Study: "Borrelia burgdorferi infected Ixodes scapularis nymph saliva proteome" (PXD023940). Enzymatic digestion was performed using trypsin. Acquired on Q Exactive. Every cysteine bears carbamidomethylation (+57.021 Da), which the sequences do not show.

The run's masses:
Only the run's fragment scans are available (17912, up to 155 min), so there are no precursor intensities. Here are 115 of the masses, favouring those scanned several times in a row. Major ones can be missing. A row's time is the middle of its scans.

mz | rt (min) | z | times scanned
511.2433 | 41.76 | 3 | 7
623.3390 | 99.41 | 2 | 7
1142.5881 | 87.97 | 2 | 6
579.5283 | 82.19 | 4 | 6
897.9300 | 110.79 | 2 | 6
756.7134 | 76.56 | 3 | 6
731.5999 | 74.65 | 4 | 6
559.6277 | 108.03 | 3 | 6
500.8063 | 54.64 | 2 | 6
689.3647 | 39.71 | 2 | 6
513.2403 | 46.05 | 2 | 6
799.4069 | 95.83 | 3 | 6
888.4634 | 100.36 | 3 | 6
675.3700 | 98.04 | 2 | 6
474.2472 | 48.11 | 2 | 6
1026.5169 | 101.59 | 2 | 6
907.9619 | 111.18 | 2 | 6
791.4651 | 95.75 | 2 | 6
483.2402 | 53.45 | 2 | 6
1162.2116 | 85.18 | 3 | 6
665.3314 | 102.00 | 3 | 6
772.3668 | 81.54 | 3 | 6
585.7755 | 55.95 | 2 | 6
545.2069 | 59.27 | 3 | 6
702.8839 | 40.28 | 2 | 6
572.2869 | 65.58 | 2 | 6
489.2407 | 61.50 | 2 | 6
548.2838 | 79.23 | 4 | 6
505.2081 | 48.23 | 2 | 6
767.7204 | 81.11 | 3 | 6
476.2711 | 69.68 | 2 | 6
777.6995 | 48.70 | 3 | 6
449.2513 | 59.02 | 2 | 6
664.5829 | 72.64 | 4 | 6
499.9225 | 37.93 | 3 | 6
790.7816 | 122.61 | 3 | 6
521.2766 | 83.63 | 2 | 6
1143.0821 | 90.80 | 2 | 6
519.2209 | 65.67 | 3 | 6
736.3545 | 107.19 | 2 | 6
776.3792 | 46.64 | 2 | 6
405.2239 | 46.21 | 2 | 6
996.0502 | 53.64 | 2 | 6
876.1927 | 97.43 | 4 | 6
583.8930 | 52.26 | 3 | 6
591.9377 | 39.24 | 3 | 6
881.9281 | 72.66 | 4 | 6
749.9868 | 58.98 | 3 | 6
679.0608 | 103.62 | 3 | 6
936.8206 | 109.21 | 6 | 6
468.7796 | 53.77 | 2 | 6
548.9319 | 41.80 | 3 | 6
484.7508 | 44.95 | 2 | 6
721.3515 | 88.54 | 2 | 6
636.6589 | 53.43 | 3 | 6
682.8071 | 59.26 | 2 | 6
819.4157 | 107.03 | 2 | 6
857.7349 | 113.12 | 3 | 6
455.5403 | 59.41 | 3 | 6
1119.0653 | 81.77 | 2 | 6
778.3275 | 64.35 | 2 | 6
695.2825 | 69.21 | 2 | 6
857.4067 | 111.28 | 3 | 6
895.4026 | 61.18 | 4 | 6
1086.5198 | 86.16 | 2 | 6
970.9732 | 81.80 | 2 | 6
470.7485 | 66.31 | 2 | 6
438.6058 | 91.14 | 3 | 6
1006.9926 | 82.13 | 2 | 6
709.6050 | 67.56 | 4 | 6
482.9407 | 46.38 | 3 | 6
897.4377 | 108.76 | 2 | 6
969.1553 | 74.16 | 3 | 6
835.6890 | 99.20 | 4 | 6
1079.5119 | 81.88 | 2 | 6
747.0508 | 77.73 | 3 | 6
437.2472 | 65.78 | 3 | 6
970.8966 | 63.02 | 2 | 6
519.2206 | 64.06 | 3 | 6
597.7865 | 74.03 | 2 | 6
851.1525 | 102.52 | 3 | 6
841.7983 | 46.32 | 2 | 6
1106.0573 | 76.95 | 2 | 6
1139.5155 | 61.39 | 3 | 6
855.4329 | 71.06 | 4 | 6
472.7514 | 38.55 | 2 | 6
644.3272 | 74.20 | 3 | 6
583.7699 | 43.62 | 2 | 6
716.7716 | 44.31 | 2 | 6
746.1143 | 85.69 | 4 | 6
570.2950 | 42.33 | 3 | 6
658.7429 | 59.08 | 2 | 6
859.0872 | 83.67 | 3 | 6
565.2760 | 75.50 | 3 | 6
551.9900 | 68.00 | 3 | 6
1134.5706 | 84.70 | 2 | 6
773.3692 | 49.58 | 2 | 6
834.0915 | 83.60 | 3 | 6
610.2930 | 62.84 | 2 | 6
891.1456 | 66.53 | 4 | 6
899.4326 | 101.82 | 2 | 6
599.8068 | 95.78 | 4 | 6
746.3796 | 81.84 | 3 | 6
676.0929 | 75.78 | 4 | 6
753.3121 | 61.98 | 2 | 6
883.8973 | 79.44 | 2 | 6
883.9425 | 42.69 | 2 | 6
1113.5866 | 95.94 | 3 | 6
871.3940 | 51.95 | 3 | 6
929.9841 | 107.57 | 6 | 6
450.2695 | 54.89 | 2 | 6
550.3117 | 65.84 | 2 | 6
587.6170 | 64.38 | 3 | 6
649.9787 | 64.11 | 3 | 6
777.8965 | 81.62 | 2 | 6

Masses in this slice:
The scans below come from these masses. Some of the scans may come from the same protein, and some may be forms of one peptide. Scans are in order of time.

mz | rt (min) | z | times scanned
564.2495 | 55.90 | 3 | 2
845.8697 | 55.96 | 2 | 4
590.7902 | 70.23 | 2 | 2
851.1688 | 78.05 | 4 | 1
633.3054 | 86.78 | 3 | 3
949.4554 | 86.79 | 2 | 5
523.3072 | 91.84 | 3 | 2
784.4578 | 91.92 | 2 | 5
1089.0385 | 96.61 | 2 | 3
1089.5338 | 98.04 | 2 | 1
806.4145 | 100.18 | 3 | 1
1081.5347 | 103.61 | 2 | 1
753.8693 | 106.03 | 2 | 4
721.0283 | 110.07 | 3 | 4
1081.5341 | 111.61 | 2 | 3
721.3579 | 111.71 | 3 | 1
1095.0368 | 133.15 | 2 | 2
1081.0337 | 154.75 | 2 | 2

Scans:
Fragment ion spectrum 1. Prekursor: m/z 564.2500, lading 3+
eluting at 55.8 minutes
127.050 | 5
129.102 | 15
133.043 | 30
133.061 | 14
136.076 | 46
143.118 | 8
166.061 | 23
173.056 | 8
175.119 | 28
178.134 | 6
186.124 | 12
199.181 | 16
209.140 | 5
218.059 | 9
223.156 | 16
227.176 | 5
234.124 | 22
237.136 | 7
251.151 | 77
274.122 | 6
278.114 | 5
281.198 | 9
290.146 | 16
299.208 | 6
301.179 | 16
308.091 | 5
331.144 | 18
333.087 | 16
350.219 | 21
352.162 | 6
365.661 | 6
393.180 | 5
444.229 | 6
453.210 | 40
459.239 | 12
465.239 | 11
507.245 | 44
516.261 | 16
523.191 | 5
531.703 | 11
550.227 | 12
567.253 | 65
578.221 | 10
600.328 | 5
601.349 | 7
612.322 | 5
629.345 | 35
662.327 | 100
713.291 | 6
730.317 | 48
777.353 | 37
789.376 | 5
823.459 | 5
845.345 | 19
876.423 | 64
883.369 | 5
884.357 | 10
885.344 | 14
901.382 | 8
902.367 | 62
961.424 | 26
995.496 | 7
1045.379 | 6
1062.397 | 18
Proposed peptides: {"GKLCGLCGDYNYDR": "50%", "GKLCGICGDYNYDR": "50%"}
Mass alone cannot separate the I and L versions.
Protein: Putative vitellogenin-2 (A0A4D5RG15)
Identified fragments under the best match: y1 175.12 | y2 290.15 | y3 453.21 | y4 567.25 | y5 730.32 | y5++ 365.66 | y6 845.35 | y7 902.37 | y8 1062.40 | y8++ 531.70 | b2 186.12 | b3 299.21 | b4 459.24 | b5 516.26 | b6 629.35 | b7 789.38 | b9 961.42 | y4-NH3 550.23 | y5-NH3 713.29 | y7-H2O 884.36 | y7-NH3 885.34 | y8-NH3 1045.38 | y8-NH3++ 523.19 | b3-H2O 281.20 | b6-NH3 612.32 | a6 601.35 | internal GD 173.06 | internal CG 218.06 | internal LC 274.12 | internal YN 278.11 | internal LCG 331.14 | internal CGD 333.09 | internal LCGL 444.23 | Imm-C(cam) 133.04 | Imm-Y 136.08

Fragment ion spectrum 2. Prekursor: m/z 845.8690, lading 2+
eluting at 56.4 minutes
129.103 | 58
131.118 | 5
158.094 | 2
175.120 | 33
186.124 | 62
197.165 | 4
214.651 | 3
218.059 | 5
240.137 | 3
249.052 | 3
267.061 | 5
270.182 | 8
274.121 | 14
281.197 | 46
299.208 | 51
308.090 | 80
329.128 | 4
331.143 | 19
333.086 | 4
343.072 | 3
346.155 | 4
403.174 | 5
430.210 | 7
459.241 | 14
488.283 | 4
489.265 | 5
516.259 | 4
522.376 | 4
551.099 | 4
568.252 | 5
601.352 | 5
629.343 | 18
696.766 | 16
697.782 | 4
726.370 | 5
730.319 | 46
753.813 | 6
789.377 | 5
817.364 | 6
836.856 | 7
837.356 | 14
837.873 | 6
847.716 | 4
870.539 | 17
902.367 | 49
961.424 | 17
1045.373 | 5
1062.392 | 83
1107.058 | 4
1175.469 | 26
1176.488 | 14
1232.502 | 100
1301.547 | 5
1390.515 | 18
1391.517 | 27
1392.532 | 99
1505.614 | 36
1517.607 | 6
Proposed peptides: {"GKLCGLCGDYNYDR": "50%", "GKLCGICGDYNYDR": "50%"}
Mass alone cannot separate the I and L versions.
Protein: Putative vitellogenin-2 (A0A4D5RG15)
Identified fragments under the best match: y1 175.12 | y5 730.32 | y7 902.37 | y8 1062.39 | y9 1175.47 | y10 1232.50 | y11 1392.53 | y11++ 696.77 | y12 1505.61 | y13++ 817.36 | b2 186.12 | b3 299.21 | b4 459.24 | b5 516.26 | b6 629.34 | b7 789.38 | b9 961.42 | y1-NH3 158.09 | y8-NH3 1045.37 | b3-H2O 281.20 | a6 601.35 | parent-H2O++ 836.86 | parent-NH3++ 837.36 | internal CG 218.06 | internal LC 274.12 | internal LCG 331.14 | internal CGD 333.09

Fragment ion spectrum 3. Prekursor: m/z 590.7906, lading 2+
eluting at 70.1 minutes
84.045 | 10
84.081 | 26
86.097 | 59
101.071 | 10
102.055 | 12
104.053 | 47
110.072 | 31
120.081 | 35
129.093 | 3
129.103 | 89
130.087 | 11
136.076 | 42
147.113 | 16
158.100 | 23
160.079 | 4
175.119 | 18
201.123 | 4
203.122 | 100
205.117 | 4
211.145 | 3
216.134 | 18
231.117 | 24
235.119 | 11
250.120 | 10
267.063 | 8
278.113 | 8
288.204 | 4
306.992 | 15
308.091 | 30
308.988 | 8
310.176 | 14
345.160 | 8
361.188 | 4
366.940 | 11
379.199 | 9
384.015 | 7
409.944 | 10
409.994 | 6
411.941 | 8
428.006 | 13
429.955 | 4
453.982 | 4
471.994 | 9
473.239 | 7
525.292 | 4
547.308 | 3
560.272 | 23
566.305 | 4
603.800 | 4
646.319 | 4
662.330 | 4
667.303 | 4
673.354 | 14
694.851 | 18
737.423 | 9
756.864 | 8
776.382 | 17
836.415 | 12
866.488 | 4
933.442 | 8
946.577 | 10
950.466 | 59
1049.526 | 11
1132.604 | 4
Proposed peptides: {"MVNYISYYK": "99%"}
Protein: Putative vitellogenin-2 (A0A4D5RG15)
Identified fragments: y1 147.11 | y2 310.18 | y3 473.24 | y4 560.27 | y5 673.35 | y6 836.42 | y7 950.47 | y8 1049.53 | b2 231.12 | b3 345.16 | y1-H2O 129.10 | y1-NH3 130.09 | y7-NH3 933.44 | a2 203.12 | internal IS 201.12 | internal NY-CO 250.12 | internal NY 278.11 | Imm-K-NH3 84.08 | Imm-L/I 86.10 | Imm-M 104.05 | Imm-Y 136.08

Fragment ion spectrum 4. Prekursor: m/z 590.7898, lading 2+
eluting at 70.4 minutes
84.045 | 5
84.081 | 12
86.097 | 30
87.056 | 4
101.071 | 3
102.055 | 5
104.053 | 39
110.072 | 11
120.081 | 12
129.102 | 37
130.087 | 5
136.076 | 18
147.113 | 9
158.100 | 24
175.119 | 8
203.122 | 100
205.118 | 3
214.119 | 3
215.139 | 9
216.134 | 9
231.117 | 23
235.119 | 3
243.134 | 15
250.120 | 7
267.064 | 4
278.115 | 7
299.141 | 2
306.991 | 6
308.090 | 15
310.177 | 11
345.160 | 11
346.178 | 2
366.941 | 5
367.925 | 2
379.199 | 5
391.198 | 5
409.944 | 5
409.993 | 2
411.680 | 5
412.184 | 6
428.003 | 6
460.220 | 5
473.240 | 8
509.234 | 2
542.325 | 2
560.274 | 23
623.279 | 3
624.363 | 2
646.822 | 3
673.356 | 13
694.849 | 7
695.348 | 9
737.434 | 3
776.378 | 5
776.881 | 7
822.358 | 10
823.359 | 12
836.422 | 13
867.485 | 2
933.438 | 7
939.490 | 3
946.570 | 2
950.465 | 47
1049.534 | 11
The same precursor as scan 3 and at about the same time. Shared peaks include that scan's y1, y2, y3, y4, y5, y6, y7 and y8.
Proposed peptides: {"MVNYISYYK": "99%"}
Protein: Putative vitellogenin-2 (A0A4D5RG15)
Identified fragments: y1 147.11 | y2 310.18 | y3 473.24 | y4 560.27 | y5 673.36 | y6 836.42 | y7 950.47 | y8 1049.53 | b2 231.12 | b3 345.16 | y1-H2O 129.10 | y1-NH3 130.09 | y7-NH3 933.44 | a2 203.12 | internal VN 214.12 | internal NY-CO 250.12 | internal NY 278.12 | internal NYI 391.20 | Imm-K-NH3 84.08 | Imm-L/I 86.10 | Imm-N 87.06 | Imm-M 104.05 | Imm-Y 136.08

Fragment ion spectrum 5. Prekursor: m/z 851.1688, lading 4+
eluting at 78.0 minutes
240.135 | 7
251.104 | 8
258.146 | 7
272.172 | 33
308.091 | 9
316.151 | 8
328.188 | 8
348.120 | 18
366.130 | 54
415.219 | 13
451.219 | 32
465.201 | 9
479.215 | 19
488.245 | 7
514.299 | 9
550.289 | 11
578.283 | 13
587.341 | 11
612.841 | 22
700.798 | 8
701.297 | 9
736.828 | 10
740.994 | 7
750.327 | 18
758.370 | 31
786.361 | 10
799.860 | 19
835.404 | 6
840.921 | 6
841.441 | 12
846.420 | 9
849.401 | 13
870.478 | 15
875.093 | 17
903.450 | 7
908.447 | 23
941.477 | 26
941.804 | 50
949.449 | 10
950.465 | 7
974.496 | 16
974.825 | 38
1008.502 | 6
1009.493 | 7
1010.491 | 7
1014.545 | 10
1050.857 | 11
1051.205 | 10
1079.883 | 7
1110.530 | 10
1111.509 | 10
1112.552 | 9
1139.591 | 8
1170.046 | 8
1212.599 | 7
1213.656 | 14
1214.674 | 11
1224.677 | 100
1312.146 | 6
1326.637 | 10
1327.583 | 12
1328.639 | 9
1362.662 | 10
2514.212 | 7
Proposed peptides: {"YSDIVVTTEDGHSFHHDHVPIYSHLLEPR with an M+1 precursor": "90%"}
Protein: Putative vitellogenin-2 (A0A4D5RG15)
Identified fragments: y2 272.17 | y4 514.30 | y8 1014.55 | y10 1224.68 | y10++ 612.84 | y19++ 1139.59 | y22++ 1312.15 | y22+++ 875.09 | y23++ 1362.66 | y24+++ 941.80 | y25+++ 974.83 | y27+++ 1050.86 | y28+++ 1079.88 | b2 251.10 | b3 366.13 | b4 479.22 | b5 578.28 | b9 1008.50 | b3-H2O 348.12 | a4 451.22 | a5 550.29 | parent-H2O++++ 846.42 | internal SDI 316.15 | internal DIV 328.19 | internal SDIV 415.22

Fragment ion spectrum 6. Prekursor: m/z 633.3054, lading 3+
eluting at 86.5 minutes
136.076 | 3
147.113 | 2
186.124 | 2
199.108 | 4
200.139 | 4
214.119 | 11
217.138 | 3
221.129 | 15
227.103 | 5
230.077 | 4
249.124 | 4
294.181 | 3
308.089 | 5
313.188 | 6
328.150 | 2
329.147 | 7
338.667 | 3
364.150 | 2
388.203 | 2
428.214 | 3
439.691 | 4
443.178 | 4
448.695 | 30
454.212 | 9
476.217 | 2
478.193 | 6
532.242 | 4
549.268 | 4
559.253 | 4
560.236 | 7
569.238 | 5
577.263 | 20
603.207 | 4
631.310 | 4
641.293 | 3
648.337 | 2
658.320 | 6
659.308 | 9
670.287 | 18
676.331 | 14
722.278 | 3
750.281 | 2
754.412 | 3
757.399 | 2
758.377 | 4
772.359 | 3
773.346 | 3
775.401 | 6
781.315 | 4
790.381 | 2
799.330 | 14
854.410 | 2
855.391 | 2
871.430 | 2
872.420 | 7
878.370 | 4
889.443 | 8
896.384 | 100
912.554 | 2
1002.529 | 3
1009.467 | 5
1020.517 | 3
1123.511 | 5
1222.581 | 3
Proposed peptides: {"TFDNVVVNLPETDCFK": "99%"}
Protein: Putative vitellogenin-2 (A0A4D5RG15)
Identified fragments: y1 147.11 | y2 294.18 | y3 454.21 | y4 569.24 | y5 670.29 | y6 799.33 | y7 896.38 | y7++ 448.70 | y8 1009.47 | y9 1123.51 | y10 1222.58 | b2 249.12 | b3 364.15 | b4 478.19 | b5 577.26 | b6 676.33 | b7 775.40 | b8 889.44 | b9 1002.53 | y6-H2O 781.32 | y7-H2O 878.37 | y7-H2O++ 439.69 | b5-H2O 559.25 | b5-NH3 560.24 | b6-H2O 658.32 | b6-NH3 659.31 | b7-NH3 758.38 | b8-H2O 871.43 | b8-NH3 872.42 | a2 221.13 | a5 549.27 | a6 648.34 | internal NV-CO 186.12 | internal PE-CO 199.11 | internal NV 214.12 | internal PE 227.10 | internal DN 230.08 | internal NVV 313.19 | internal PET 328.15 | internal DNV 329.15 | internal DNVV 428.21 | internal PETD 443.18 | internal FDNV 476.22 | internal PETDC 603.21 | internal PETDCF 750.28

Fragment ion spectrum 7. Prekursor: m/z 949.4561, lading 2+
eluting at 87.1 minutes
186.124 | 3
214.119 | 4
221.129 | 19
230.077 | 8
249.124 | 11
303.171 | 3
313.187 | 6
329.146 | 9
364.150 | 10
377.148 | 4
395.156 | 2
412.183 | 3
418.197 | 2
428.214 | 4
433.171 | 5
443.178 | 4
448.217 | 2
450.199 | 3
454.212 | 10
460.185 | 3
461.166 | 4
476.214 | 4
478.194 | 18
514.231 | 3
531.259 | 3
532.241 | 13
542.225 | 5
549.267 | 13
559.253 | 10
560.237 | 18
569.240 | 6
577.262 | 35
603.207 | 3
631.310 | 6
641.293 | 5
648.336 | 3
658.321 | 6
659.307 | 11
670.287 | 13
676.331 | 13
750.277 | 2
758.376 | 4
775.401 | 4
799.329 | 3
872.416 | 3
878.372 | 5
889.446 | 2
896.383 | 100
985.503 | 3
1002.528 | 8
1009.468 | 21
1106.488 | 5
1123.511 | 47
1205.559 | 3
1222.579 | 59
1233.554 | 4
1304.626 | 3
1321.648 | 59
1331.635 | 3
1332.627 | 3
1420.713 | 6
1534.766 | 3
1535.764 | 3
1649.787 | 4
Same neutral mass as scan 6, at another charge. Shared peaks include scan 6's y3, y4, y5, y6, y7, y8, y9 and y10.
Proposed peptides: {"TFDNVVVNLPETDCFK": "99%"}
Protein: Putative vitellogenin-2 (A0A4D5RG15)
Identified fragments: y3 454.21 | y4 569.24 | y5 670.29 | y6 799.33 | y7 896.38 | y8 1009.47 | y9 1123.51 | y10 1222.58 | y11 1321.65 | y12 1420.71 | y13 1534.77 | y14 1649.79 | b2 249.12 | b3 364.15 | b4 478.19 | b5 577.26 | b6 676.33 | b7 775.40 | b8 889.45 | b9 1002.53 | y7-H2O 878.37 | y9-NH3 1106.49 | y10-NH3 1205.56 | y11-NH3 1304.63 | b4-H2O 460.19 | b4-NH3 461.17 | b5-H2O 559.25 | b5-NH3 560.24 | b6-H2O 658.32 | b6-NH3 659.31 | b7-NH3 758.38 | b8-NH3 872.42 | b9-NH3 985.50 | a2 221.13 | a4 450.20 | a5 549.27 | a6 648.34 | internal NV-CO 186.12 | internal NV 214.12 | internal DN 230.08 | internal NVV 313.19 | internal DNV 329.15 | internal FDN 377.15 | internal DNVV 428.21 | internal PETD 443.18 | internal FDNV 476.21 | internal PETDC 603.21 | internal PETDCF 750.28 | y13 M+1 1535.76

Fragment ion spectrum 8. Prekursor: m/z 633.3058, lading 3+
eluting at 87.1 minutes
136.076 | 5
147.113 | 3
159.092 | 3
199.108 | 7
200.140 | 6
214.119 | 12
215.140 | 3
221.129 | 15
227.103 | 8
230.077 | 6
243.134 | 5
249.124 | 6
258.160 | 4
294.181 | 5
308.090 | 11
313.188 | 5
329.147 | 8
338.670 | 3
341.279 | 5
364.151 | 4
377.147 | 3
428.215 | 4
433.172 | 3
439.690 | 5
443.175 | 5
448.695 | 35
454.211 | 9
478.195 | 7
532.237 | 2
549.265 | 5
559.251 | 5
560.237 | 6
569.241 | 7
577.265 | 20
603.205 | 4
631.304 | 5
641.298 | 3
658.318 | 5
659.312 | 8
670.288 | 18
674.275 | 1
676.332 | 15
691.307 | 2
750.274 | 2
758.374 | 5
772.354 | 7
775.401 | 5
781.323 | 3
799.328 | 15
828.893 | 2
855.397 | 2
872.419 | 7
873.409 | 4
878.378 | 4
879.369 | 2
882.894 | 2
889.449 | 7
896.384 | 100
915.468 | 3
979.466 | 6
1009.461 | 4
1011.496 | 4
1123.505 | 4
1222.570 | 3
The same precursor as scan 6. Shared peaks include scan 6's y4, y5, y6, y7, y7++, y8, y9 and y10.
Proposed peptides: {"TFDNVVVNLPETDCFK": "99%"}
Protein: Putative vitellogenin-2 (A0A4D5RG15)
Identified fragments: y1 147.11 | y2 294.18 | y3 454.21 | y4 569.24 | y5 670.29 | y6 799.33 | y7 896.38 | y7++ 448.70 | y8 1009.46 | y9 1123.51 | y10 1222.57 | b2 249.12 | b3 364.15 | b4 478.20 | b5 577.27 | b6 676.33 | b7 775.40 | b8 889.45 | y6-H2O 781.32 | y7-H2O 878.38 | y7-H2O++ 439.69 | b5-H2O 559.25 | b5-NH3 560.24 | b6-H2O 658.32 | b6-NH3 659.31 | b7-NH3 758.37 | b8-NH3 872.42 | a2 221.13 | a5 549.27 | internal PE-CO 199.11 | internal NV 214.12 | internal PE 227.10 | internal DN 230.08 | internal NVV 313.19 | internal DNV 329.15 | internal FDN 377.15 | internal DNVV 428.22 | internal PETD 443.18 | internal PETDC 603.21 | internal PETDCF 750.27

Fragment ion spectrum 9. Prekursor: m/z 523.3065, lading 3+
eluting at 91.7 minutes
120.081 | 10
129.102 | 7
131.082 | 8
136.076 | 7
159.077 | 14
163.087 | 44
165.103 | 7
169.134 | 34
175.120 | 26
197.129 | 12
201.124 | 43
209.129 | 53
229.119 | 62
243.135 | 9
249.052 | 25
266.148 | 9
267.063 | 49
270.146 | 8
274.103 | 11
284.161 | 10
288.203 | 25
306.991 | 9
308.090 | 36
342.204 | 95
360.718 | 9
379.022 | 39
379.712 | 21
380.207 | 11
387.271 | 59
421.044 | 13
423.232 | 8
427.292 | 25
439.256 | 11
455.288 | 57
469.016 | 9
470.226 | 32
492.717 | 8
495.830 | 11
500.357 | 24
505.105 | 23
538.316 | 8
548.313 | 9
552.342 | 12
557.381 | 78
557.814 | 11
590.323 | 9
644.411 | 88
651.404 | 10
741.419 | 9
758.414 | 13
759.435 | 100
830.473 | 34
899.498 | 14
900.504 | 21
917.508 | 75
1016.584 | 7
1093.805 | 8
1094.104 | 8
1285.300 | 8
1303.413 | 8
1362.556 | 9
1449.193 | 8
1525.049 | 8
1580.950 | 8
Proposed peptides: {"VELLPVSADSGLVLR": "99%"}
Protein: Putative vitellogenin-2 (A0A4D5RG15)
Identified fragments: y1 175.12 | y2 288.20 | y3 387.27 | y4 500.36 | y5 557.38 | y6 644.41 | y7 759.44 | y8 830.47 | y9 917.51 | y10 1016.58 | b2 229.12 | b3 342.20 | b4 455.29 | b5 552.34 | b6 651.40 | y9-H2O 899.50 | y11-H2O++ 548.31 | a2 201.12 | a4 427.29 | internal SA-CO 131.08 | internal SA 159.08 | internal PV-CO 169.13 | internal PV 197.13 | internal EL 243.14 | internal PVS-H2O 266.15 | internal SAD 274.10 | internal PVS 284.16 | internal PVSAD 470.23

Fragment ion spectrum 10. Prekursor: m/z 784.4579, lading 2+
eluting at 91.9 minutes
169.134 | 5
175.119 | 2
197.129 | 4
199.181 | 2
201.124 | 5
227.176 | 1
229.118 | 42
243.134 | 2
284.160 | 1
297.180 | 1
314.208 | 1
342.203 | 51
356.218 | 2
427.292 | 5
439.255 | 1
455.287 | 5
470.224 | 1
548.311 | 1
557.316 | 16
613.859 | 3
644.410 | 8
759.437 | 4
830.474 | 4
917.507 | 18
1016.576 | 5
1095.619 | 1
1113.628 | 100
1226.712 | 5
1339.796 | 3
The same neutral mass as scan 9, at another charge and at about the same time. Recurring here: scan 9's b3, b4, y1, y6, y7, y8, y9 and y10.
Proposed peptides: {"VELLPVSADSGLVLR": "99%"}
Protein: Putative vitellogenin-2 (A0A4D5RG15)
Identified fragments: y1 175.12 | y6 644.41 | y7 759.44 | y8 830.47 | y9 917.51 | y10 1016.58 | y11 1113.63 | y11++ 557.32 | y12 1226.71 | y12++ 613.86 | y13 1339.80 | b2 229.12 | b3 342.20 | b4 455.29 | y11-H2O 1095.62 | y11-H2O++ 548.31 | a2 201.12 | a3 314.21 | a4 427.29 | internal PV-CO 169.13 | internal PV 197.13 | internal LL-CO 199.18 | internal LL 227.18 | internal EL 243.13 | internal PVS 284.16 | internal ELL 356.22 | internal PVSAD 470.22

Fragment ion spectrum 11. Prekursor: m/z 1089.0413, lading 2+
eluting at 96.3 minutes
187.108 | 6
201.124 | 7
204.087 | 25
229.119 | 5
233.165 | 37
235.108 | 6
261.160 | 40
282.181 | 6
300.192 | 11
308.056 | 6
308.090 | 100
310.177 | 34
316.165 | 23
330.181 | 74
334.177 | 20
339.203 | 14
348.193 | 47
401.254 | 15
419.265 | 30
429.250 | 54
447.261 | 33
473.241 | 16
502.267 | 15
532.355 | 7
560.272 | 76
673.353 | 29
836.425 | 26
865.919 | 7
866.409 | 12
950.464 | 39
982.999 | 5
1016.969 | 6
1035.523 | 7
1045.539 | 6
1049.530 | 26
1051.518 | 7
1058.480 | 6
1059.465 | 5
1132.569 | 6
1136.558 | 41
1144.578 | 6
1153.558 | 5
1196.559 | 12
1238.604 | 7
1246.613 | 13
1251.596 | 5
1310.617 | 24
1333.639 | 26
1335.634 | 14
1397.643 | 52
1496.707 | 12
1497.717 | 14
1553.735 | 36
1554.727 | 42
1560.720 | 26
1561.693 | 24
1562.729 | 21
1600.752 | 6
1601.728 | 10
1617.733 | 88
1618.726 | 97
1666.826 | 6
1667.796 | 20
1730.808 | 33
Relative to scan 3, this peptide measures about 996.50 Da heavier. Recurring here: scan 3's y2, y3, y4, y5, y6, y7 and y8.
Proposed peptides: {"IFSVLGYSNM[+15.9949]VNYISYYK": "99%"}
Protein: Putative vitellogenin-2 (A0A4D5RG15)
Identified fragments: y2 310.18 | y3 473.24 | y4 560.27 | y5 673.35 | y6 836.43 | y7 950.46 | y8 1049.53 | y9 1196.56 | y10 1310.62 | y11 1397.64 | y12 1560.72 | y13 1617.73 | y14 1730.81 | y14++ 865.92 | b2 261.16 | b3 348.19 | b4 447.26 | y9-CH4SO 1132.57 | y10-CH4SO 1246.61 | y11-CH4SO 1333.64 | y12-CH4SO 1496.71 | y13-CH4SO 1553.74 | b3-H2O 330.18 | b4-H2O 429.25 | b14-NH3 1600.75 | a2 233.17 | a4 419.27 | internal SV 187.11 | internal IS 201.12 | internal FS 235.11 | internal SVL-H2O 282.18 | internal SVL 300.19 | internal FSV-H2O 316.17 | internal FSV 334.18 | y12-CH4SO M+1 1497.72 | y13-CH4SO M+1 1554.73 | y13 M+1 1618.73

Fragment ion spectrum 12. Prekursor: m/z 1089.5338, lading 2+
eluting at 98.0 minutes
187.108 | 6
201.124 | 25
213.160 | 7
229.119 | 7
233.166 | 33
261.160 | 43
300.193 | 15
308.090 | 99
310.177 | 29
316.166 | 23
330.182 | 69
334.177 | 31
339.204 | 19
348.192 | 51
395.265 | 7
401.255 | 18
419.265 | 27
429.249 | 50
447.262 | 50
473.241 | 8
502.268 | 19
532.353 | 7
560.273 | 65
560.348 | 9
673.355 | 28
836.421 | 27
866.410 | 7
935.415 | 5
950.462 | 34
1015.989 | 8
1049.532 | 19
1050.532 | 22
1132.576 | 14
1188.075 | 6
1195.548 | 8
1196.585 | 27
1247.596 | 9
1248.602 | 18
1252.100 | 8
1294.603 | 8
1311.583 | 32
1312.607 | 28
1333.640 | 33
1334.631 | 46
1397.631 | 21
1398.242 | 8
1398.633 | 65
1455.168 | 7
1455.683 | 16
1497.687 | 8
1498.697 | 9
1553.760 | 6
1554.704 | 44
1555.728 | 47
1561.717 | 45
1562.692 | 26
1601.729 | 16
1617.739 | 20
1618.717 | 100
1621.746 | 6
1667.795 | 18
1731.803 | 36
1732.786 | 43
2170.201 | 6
Against scan 11, the neutral mass is about 0.98 Da heavier. Shared peaks include scan 11's y2, y3, y4, y5, y6, y7, y8 and y9. Moved by the same mass, divided by the ion's charge: that scan's y10 to 1311.58, y11 to 1398.63, y13 to 1618.72, y14 to 1731.80, y14++ to 866.41.
Proposed peptides: {"IFSVLGYSN[+0.9840]M[+15.9949]VNYISYYK": "90%"}
Protein: Putative vitellogenin-2 (A0A4D5RG15)
Identified fragments: y2 310.18 | y3 473.24 | y4 560.27 | y5 673.36 | y6 836.42 | y7 950.46 | y8 1049.53 | y9 1196.59 | y10 1311.58 | y11 1398.63 | y13 1618.72 | y14 1731.80 | y14++ 866.41 | b2 261.16 | b3 348.19 | b4 447.26 | b5 560.35 | y9-CH4SO 1132.58 | y10-CH4SO 1247.60 | y11-CH4SO 1334.63 | y12-CH4SO 1497.69 | y14-CH4SO 1667.80 | b3-H2O 330.18 | b4-H2O 429.25 | a2 233.17 | a4 419.27 | a5 532.35 | internal SV 187.11 | internal IS 201.12 | internal VL 213.16 | internal SVL 300.19 | internal FSV-H2O 316.17 | internal FSV 334.18 | y8 M+1 1050.53 | y12-CH4SO M+1 1498.70

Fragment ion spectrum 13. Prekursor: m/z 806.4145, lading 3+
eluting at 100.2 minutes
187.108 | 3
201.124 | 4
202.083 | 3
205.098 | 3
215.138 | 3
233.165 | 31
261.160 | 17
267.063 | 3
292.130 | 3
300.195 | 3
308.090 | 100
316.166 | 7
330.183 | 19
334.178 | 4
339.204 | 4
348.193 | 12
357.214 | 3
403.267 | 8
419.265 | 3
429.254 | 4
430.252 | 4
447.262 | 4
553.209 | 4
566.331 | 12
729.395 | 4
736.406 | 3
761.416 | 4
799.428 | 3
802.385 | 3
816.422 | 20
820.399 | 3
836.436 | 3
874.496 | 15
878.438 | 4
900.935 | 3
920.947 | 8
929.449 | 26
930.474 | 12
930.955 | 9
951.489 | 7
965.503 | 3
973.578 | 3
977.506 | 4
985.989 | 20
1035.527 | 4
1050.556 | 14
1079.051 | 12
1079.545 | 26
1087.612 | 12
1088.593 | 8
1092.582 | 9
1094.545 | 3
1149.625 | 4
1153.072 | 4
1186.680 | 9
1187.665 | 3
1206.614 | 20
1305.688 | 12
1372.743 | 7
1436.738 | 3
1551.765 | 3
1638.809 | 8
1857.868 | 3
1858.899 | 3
Compared with scan 11, this peptide measures about 240.15 Da heavier. The peaks in common include that scan's b2, b3 and b4. Shifted by that mass, divided by the ion's charge: scan 11's y9 to 1436.74 (y11 here), y14++ to 985.99 (y16++ here).
Proposed peptides: {"IFSVLGYSNMVNYISYYKQK": "99%"}
Protein: Putative vitellogenin-2 (A0A4D5RG15)
Identified fragments: y3 403.27 | y4 566.33 | y5 729.40 | y6 816.42 | y8 1092.58 | y9 1206.61 | y10 1305.69 | y11 1436.74 | y14++ 900.94 | y15++ 929.45 | y16++ 985.99 | y17++ 1035.53 | y18++ 1079.05 | b2 261.16 | b3 348.19 | b4 447.26 | b3-H2O 330.18 | b4-H2O 429.25 | b10-H2O 1094.55 | a2 233.17 | a4 419.27 | internal SV 187.11 | internal IS 201.12 | internal SN 202.08 | internal SVL 300.20 | internal FSV-H2O 316.17 | internal FSV 334.18 | internal SVLG 357.21 | y18++ M+1 1079.55

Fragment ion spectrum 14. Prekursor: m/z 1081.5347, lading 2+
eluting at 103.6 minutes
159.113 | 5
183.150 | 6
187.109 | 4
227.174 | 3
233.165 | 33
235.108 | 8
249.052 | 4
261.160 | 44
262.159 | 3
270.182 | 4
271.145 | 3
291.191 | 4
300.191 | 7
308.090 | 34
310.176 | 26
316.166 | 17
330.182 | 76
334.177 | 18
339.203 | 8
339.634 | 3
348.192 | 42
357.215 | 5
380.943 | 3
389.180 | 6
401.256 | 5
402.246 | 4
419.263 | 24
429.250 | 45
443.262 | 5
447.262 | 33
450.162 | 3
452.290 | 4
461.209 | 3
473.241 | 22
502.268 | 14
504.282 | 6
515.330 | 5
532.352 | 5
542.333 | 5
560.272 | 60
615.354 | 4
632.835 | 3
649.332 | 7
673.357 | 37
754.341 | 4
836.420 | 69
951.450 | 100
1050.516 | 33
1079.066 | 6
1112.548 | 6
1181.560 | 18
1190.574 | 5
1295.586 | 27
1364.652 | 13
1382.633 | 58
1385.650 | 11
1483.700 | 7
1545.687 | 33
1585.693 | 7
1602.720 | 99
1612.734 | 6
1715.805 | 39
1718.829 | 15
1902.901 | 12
Relative to scan 12, this peptide measures about 16.00 Da lighter. Recurring here: that scan's b2, b3, b4, y2, y3, y4, y5 and y6. Shifted by that mass: scan 12's y11 to 1382.63, y13 to 1602.72, y14 to 1715.81.
Proposed peptides: {"IFSVLGYSNMVN[+0.9840]YISYYK": "99%"}
Protein: Putative vitellogenin-2 (A0A4D5RG15)
Identified fragments: y2 310.18 | y3 473.24 | y4 560.27 | y5 673.36 | y6 836.42 | y7 951.45 | y8 1050.52 | y9 1181.56 | y11 1382.63 | y12 1545.69 | y13 1602.72 | y14 1715.81 | b2 261.16 | b3 348.19 | b4 447.26 | b10 1112.55 | y13-NH3 1585.69 | b3-H2O 330.18 | b4-H2O 429.25 | b5-H2O 542.33 | a2 233.17 | a4 419.26 | internal SV-CO 159.11 | internal SV 187.11 | internal FS 235.11 | internal VLG 270.18 | internal SVL 300.19 | internal FSV-H2O 316.17 | internal FSV 334.18 | internal SVLG 357.22

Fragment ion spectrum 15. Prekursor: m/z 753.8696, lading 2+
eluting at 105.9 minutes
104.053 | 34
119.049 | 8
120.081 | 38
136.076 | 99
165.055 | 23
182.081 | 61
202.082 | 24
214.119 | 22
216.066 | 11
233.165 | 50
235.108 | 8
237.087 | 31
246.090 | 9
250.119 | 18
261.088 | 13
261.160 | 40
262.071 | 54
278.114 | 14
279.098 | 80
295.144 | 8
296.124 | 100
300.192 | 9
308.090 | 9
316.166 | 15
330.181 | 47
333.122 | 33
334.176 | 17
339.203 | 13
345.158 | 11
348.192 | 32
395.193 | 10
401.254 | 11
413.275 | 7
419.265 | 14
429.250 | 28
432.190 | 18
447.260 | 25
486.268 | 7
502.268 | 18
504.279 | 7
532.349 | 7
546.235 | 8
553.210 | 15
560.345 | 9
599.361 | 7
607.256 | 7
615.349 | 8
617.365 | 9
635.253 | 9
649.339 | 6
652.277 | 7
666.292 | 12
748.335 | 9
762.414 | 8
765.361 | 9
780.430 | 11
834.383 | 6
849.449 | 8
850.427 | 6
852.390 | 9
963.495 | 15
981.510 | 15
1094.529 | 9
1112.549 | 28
Against scan 13, the neutral mass is about 910.50 Da lighter. Recurring here: scan 13's b2, b3 and b4. Shifted by that mass: scan 13's y8 to 182.08 (y1 here), y9 to 296.12 (y2 here), y10 to 395.19 (y3 here).
Proposed peptides: {"IFSVLGYSNMVNY": "99%"}
Protein: Putative vitellogenin-2 (A0A4D5RG15)
Identified fragments: y1 182.08 | y2 296.12 | y3 395.19 | b2 261.16 | b3 348.19 | b4 447.26 | b5 560.35 | b6 617.37 | b7 780.43 | b9 981.51 | b10 1112.55 | y2-H2O 278.11 | y2-NH3 279.10 | b3-H2O 330.18 | b4-H2O 429.25 | b6-H2O 599.36 | b7-H2O 762.41 | b8-H2O 849.45 | b9-H2O 963.50 | b10-H2O 1094.53 | a2 233.17 | a4 419.27 | a5 532.35 | internal SN 202.08 | internal VN 214.12 | internal FS 235.11 | internal NM 246.09 | internal SVL 300.19 | internal FSV-H2O 316.17 | internal SNM 333.12 | internal FSV 334.18 | internal NMV 345.16 | internal SNMV 432.19 | Imm-M 104.05 | Imm-F 120.08 | Imm-Y 136.08

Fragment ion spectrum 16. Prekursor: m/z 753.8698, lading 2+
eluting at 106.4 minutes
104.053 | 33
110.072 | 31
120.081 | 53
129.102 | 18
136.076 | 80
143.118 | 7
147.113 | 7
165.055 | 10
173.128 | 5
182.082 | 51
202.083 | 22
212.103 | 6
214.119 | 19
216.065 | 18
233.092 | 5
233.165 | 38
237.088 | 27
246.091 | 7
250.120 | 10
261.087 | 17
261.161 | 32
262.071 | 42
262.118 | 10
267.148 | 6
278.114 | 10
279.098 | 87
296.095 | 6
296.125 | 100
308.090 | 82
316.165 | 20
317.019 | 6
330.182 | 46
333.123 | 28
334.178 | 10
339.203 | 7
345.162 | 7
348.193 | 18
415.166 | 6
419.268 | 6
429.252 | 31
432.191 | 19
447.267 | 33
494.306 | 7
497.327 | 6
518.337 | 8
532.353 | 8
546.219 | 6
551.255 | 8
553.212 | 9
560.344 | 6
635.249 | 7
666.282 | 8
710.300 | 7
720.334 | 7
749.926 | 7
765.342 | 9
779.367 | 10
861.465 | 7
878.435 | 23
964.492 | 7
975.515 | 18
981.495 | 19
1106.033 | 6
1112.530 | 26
The same precursor as scan 15. The peaks in common include that scan's b2, b3, b4, b5, b9, b10, y1 and y2.
Proposed peptides: {"IFSVLGYSNMVNY": "99%"}
Protein: Putative vitellogenin-2 (A0A4D5RG15)
Identified fragments: y1 182.08 | y2 296.13 | b2 261.16 | b3 348.19 | b4 447.27 | b5 560.34 | b9 981.50 | b10 1112.53 | y2-H2O 278.11 | y2-NH3 279.10 | b3-H2O 330.18 | b4-H2O 429.25 | b9-NH3 964.49 | a2 233.17 | a4 419.27 | a5 532.35 | internal SN 202.08 | internal VN 214.12 | internal NM 246.09 | internal FSV-H2O 316.17 | internal SNM 333.12 | internal FSV 334.18 | internal NMV 345.16 | internal SNMV 432.19 | Imm-M 104.05 | Imm-F 120.08 | Imm-Y 136.08

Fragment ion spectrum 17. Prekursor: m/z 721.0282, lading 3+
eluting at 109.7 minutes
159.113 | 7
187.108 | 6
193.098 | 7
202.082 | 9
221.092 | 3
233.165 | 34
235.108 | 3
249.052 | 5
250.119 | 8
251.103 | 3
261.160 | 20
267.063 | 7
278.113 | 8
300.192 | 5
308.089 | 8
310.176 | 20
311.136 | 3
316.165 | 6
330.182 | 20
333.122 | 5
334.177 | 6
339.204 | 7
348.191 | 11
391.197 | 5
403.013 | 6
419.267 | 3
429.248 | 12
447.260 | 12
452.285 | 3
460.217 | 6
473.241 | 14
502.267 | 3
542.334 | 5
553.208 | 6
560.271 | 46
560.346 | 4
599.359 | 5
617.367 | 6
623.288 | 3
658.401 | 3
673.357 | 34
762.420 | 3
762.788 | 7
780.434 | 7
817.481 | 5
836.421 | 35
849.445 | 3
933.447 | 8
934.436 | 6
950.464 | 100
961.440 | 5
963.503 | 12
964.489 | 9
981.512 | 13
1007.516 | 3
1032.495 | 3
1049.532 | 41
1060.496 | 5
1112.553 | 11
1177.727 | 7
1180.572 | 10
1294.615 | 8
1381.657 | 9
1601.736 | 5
Relative to scan 14, this peptide measures about 0.99 Da lighter. Shared peaks include scan 14's b3, b4, b10, y2, y3, y4, y5 and y6. Shifted by that mass: that scan's y7 to 950.46, y8 to 1049.53, y9 to 1180.57, y11 to 1381.66, y13 to 1601.74.
Proposed peptides: {"IFSVLGYSNMVNYISYYK": "99%"}
Protein: Putative vitellogenin-2 (A0A4D5RG15)
Identified fragments: y2 310.18 | y3 473.24 | y4 560.27 | y5 673.36 | y6 836.42 | y7 950.46 | y8 1049.53 | y9 1180.57 | y10 1294.62 | y11 1381.66 | y13 1601.74 | b2 261.16 | b3 348.19 | b4 447.26 | b5 560.35 | b6 617.37 | b7 780.43 | b9 981.51 | b10 1112.55 | b3-H2O 330.18 | b4-H2O 429.25 | b5-H2O 542.33 | b6-H2O 599.36 | b7-H2O 762.42 | b8-H2O 849.45 | b9-H2O 963.50 | b9-NH3 964.49 | a2 233.17 | a4 419.27 | internal SV-CO 159.11 | internal SV 187.11 | internal GY-CO 193.10 | internal SN 202.08 | internal GY 221.09 | internal FS 235.11 | internal NY-CO 250.12 | internal YS 251.10 | internal NY 278.11 | internal SVL 300.19 | internal FSV-H2O 316.17 | internal SNM 333.12 | internal FSV 334.18 | internal NYI 391.20

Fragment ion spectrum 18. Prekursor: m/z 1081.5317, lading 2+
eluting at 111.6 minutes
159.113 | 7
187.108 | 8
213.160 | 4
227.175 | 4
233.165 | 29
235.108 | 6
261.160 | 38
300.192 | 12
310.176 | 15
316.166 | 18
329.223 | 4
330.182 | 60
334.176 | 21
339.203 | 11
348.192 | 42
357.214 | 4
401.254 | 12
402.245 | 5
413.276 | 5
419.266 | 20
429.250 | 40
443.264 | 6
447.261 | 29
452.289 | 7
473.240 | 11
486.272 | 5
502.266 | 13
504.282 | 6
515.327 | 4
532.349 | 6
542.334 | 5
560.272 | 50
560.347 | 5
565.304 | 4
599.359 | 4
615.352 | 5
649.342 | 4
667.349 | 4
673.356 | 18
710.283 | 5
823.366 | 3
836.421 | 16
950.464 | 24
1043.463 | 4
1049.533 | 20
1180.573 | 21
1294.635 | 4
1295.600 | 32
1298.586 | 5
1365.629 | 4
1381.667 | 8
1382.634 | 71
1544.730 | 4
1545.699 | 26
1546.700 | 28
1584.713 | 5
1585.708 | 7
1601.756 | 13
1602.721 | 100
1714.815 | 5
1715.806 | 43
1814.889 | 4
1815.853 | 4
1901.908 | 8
Same precursor as scan 14, but 8 min later. A modification may sit on another residue here, which would move the fragments between the two sites. Shared peaks include scan 14's y3, y4, y5, y6, y11, y12, y13 and y14.
Proposed peptides: {"IFSVLGYSN[+0.9840]MVNYISYYK": "99%"}
Protein: Putative vitellogenin-2 (A0A4D5RG15)
Identified fragments: y2 310.18 | y3 473.24 | y4 560.27 | y5 673.36 | y6 836.42 | y7 950.46 | y8 1049.53 | y9 1180.57 | y10 1295.60 | y11 1382.63 | y12 1545.70 | y13 1602.72 | y14 1715.81 | y16 1901.91 | b2 261.16 | b3 348.19 | b4 447.26 | b5 560.35 | y13-H2O 1584.71 | b3-H2O 330.18 | b4-H2O 429.25 | b5-H2O 542.33 | b6-H2O 599.36 | a2 233.17 | a4 419.27 | a5 532.35 | internal SV-CO 159.11 | internal SV 187.11 | internal VL 213.16 | internal FS 235.11 | internal SVL 300.19 | internal FSV-H2O 316.17 | internal FSV 334.18 | internal SVLG 357.21 | y12 M+1 1546.70 | y13-H2O M+1 1585.71

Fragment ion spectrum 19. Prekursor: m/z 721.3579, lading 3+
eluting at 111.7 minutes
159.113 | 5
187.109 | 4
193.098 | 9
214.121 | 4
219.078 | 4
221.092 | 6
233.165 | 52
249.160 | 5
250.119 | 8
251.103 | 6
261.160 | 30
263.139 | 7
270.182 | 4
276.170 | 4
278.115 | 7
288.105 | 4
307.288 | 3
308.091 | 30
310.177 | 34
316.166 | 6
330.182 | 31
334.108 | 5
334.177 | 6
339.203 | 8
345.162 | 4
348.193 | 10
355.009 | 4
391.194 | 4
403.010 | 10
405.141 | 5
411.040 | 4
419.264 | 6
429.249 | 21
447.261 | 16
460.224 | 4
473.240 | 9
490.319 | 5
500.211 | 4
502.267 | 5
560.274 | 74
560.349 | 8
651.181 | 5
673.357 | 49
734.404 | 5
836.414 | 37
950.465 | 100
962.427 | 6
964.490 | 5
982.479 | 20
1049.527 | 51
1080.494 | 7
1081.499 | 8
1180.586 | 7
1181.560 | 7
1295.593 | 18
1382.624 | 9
The same neutral mass as scan 14, in a different charge state, but 8 min later. A modification may sit on another residue here, which would move the fragments between the two sites. The peaks in common include that scan's b3, b4, y2, y3, y4, y5, y6 and y11.
Proposed peptides: {"IFSVLGYSN[+0.9840]MVNYISYYK": "98%"}
Protein: Putative vitellogenin-2 (A0A4D5RG15)
Identified fragments: y2 310.18 | y3 473.24 | y4 560.27 | y5 673.36 | y6 836.41 | y7 950.47 | y8 1049.53 | y9 1180.59 | y10 1295.59 | y11 1382.62 | b2 261.16 | b3 348.19 | b4 447.26 | b5 560.35 | b9 982.48 | b3-H2O 330.18 | b4-H2O 429.25 | b9-H2O 964.49 | a2 233.17 | a4 419.26 | internal SV-CO 159.11 | internal SV 187.11 | internal GY-CO 193.10 | internal VN 214.12 | internal GY 221.09 | internal NY-CO 250.12 | internal YS 251.10 | internal VLG 270.18 | internal NY 278.12 | internal FSV-H2O 316.17 | internal SN[+0.9840]M 334.11 | internal FSV 334.18 | internal MVN 345.16

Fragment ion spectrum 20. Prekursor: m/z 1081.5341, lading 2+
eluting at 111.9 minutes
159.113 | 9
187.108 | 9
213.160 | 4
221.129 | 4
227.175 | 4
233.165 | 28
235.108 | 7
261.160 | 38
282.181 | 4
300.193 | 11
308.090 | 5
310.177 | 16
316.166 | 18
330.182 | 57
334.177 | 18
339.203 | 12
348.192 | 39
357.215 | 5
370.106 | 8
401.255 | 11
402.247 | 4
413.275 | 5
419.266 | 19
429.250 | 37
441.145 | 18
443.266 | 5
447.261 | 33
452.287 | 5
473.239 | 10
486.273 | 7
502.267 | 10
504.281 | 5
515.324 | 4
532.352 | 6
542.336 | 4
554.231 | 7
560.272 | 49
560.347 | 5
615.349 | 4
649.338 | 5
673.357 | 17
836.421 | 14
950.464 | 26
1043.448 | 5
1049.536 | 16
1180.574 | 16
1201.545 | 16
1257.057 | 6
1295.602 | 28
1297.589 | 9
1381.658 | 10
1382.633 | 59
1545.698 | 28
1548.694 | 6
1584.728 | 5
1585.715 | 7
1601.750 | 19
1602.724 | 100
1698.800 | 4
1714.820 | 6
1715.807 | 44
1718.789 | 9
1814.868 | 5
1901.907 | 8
The same precursor as scan 14, but 8 min later. A modification may sit on another residue here, which would move the fragments between the two sites. Shared peaks include that scan's y3, y4, y5, y6, y11, y12, y13 and y14.
Proposed peptides: {"IFSVLGYSN[+0.9840]MVNYISYYK": "99%"}
Protein: Putative vitellogenin-2 (A0A4D5RG15)
Identified fragments: y2 310.18 | y3 473.24 | y4 560.27 | y5 673.36 | y6 836.42 | y7 950.46 | y8 1049.54 | y9 1180.57 | y10 1295.60 | y11 1382.63 | y12 1545.70 | y13 1602.72 | y14 1715.81 | y15 1814.87 | y16 1901.91 | b2 261.16 | b3 348.19 | b4 447.26 | b5 560.35 | b3-H2O 330.18 | b4-H2O 429.25 | b5-H2O 542.34 | a2 233.17 | a4 419.27 | a5 532.35 | internal SV-CO 159.11 | internal SV 187.11 | internal VL 213.16 | internal FS 235.11 | internal SVL-H2O 282.18 | internal SVL 300.19 | internal FSV-H2O 316.17 | internal FSV 334.18 | internal SVLG 357.22

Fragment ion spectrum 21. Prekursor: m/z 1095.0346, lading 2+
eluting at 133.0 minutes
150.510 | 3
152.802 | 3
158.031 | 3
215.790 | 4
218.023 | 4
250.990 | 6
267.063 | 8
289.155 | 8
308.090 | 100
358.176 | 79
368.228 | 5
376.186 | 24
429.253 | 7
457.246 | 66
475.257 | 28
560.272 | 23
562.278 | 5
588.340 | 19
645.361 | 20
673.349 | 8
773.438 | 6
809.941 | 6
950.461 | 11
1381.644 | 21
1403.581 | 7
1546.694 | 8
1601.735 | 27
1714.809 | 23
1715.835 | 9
Relative to scan 17, this peptide measures about 27.99 Da heavier. Shared peaks include that scan's y4, y5, y7, y11 and y13. Shifted by that mass: that scan's b2 to 289.16, b3 to 376.19, b4 to 475.26, b5 to 588.34, b6 to 645.36.
Proposed peptides: {"[+27.9949]-IFSVLGYSNMVNYISYYK": "90%"}
Protein: Putative vitellogenin-2 (A0A4D5RG15)
Identified fragments: y4 560.27 | y5 673.35 | y7 950.46 | y11 1381.64 | y13 1601.74 | y14 1714.81 | b2 289.16 | b3 376.19 | b4 475.26 | b5 588.34 | b6 645.36 | b3-H2O 358.18 | b4-H2O 457.25

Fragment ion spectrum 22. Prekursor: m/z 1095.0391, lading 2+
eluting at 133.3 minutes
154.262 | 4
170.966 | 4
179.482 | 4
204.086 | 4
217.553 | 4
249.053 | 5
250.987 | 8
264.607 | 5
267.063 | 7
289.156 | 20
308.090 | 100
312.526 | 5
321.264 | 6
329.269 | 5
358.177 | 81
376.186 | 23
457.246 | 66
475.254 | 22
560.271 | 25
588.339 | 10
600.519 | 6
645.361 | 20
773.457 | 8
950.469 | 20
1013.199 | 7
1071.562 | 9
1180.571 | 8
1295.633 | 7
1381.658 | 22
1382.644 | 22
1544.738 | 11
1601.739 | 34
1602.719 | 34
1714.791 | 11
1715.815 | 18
Same precursor as scan 21 and at about the same time. Recurring here: scan 21's b4, b5, b6, y4, y7, y11, y13 and y14.
Proposed peptides: {"[+27.9949]-IFSVLGYSNMVNYISYYK": "90%"}
Protein: Putative vitellogenin-2 (A0A4D5RG15)
Identified fragments: y4 560.27 | y7 950.47 | y9 1180.57 | y11 1381.66 | y13 1601.74 | y14 1714.79 | b2 289.16 | b3 376.19 | b4 475.25 | b5 588.34 | b6 645.36 | b3-H2O 358.18 | b4-H2O 457.25

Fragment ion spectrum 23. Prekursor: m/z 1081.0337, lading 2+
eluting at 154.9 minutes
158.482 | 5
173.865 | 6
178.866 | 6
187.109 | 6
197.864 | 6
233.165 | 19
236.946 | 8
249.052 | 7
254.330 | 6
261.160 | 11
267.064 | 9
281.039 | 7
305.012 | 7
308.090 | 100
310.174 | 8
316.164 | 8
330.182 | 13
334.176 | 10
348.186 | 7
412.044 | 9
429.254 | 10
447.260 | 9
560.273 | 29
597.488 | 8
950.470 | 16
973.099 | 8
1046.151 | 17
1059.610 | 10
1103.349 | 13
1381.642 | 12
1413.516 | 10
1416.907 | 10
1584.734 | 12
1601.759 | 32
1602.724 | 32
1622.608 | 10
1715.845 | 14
Same neutral mass as scan 17, at another charge, but 45 min later. The peaks in common include that scan's b2, b3, b4, y2, y4, y7, y11 and y13.
Proposed peptides: {"IFSVLGYSNMVNYISYYK": "90%"}
Protein: Putative vitellogenin-2 (A0A4D5RG15)
Identified fragments: y2 310.17 | y4 560.27 | y7 950.47 | y11 1381.64 | y13 1601.76 | b2 261.16 | b3 348.19 | b4 447.26 | y13-NH3 1584.73 | b3-H2O 330.18 | b4-H2O 429.25 | a2 233.17 | internal FSV-H2O 316.16 | internal FSV 334.18

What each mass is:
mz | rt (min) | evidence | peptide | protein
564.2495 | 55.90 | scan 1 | GKLCGLCGDYNYDR (I or L uncertain) | Putative vitellogenin-2 (A0A4D5RG15)
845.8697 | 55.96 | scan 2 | GKLCGLCGDYNYDR (I or L uncertain) | Putative vitellogenin-2 (A0A4D5RG15)
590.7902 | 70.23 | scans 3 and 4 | MVNYISYYK | Putative vitellogenin-2 (A0A4D5RG15)
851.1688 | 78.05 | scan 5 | YSDIVVTTEDGHSFHHDHVPIYSHLLEPR with an M+1 precursor | Putative vitellogenin-2 (A0A4D5RG15)
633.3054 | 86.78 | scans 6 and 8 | TFDNVVVNLPETDCFK | Putative vitellogenin-2 (A0A4D5RG15)
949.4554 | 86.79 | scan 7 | TFDNVVVNLPETDCFK | Putative vitellogenin-2 (A0A4D5RG15)
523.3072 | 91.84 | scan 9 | VELLPVSADSGLVLR | Putative vitellogenin-2 (A0A4D5RG15)
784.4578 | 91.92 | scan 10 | VELLPVSADSGLVLR | Putative vitellogenin-2 (A0A4D5RG15)
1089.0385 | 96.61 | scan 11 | IFSVLGYSNM[+15.9949]VNYISYYK | Putative vitellogenin-2 (A0A4D5RG15)
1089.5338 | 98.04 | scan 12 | IFSVLGYSN[+0.9840]M[+15.9949]VNYISYYK | Putative vitellogenin-2 (A0A4D5RG15)
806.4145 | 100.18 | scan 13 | IFSVLGYSNMVNYISYYKQK | Putative vitellogenin-2 (A0A4D5RG15)
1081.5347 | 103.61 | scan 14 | IFSVLGYSNMVN[+0.9840]YISYYK | Putative vitellogenin-2 (A0A4D5RG15)
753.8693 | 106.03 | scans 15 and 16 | IFSVLGYSNMVNY | Putative vitellogenin-2 (A0A4D5RG15)
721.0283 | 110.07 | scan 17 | IFSVLGYSNMVNYISYYK | Putative vitellogenin-2 (A0A4D5RG15)
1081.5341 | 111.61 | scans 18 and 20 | IFSVLGYSN[+0.9840]MVNYISYYK | Putative vitellogenin-2 (A0A4D5RG15)
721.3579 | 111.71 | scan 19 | IFSVLGYSN[+0.9840]MVNYISYYK | Putative vitellogenin-2 (A0A4D5RG15)
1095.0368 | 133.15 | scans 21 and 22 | [+27.9949]-IFSVLGYSNMVNYISYYK | Putative vitellogenin-2 (A0A4D5RG15)
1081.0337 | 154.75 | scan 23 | IFSVLGYSNMVNYISYYK | Putative vitellogenin-2 (A0A4D5RG15)

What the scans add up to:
- Scans 1, 2, 3, 4, 5, 6, 7, 8, 9, 10, 11, 12, 13, 14, 15, 16, 17, 18, 19, 20, 21, 22 and 23: 8 peptides of Putative vitellogenin-2 (A0A4D5RG15). These scans cover residues 1306-1354, 1365-1380, 1417-1431 and 1492-1505 of its 1537 residues.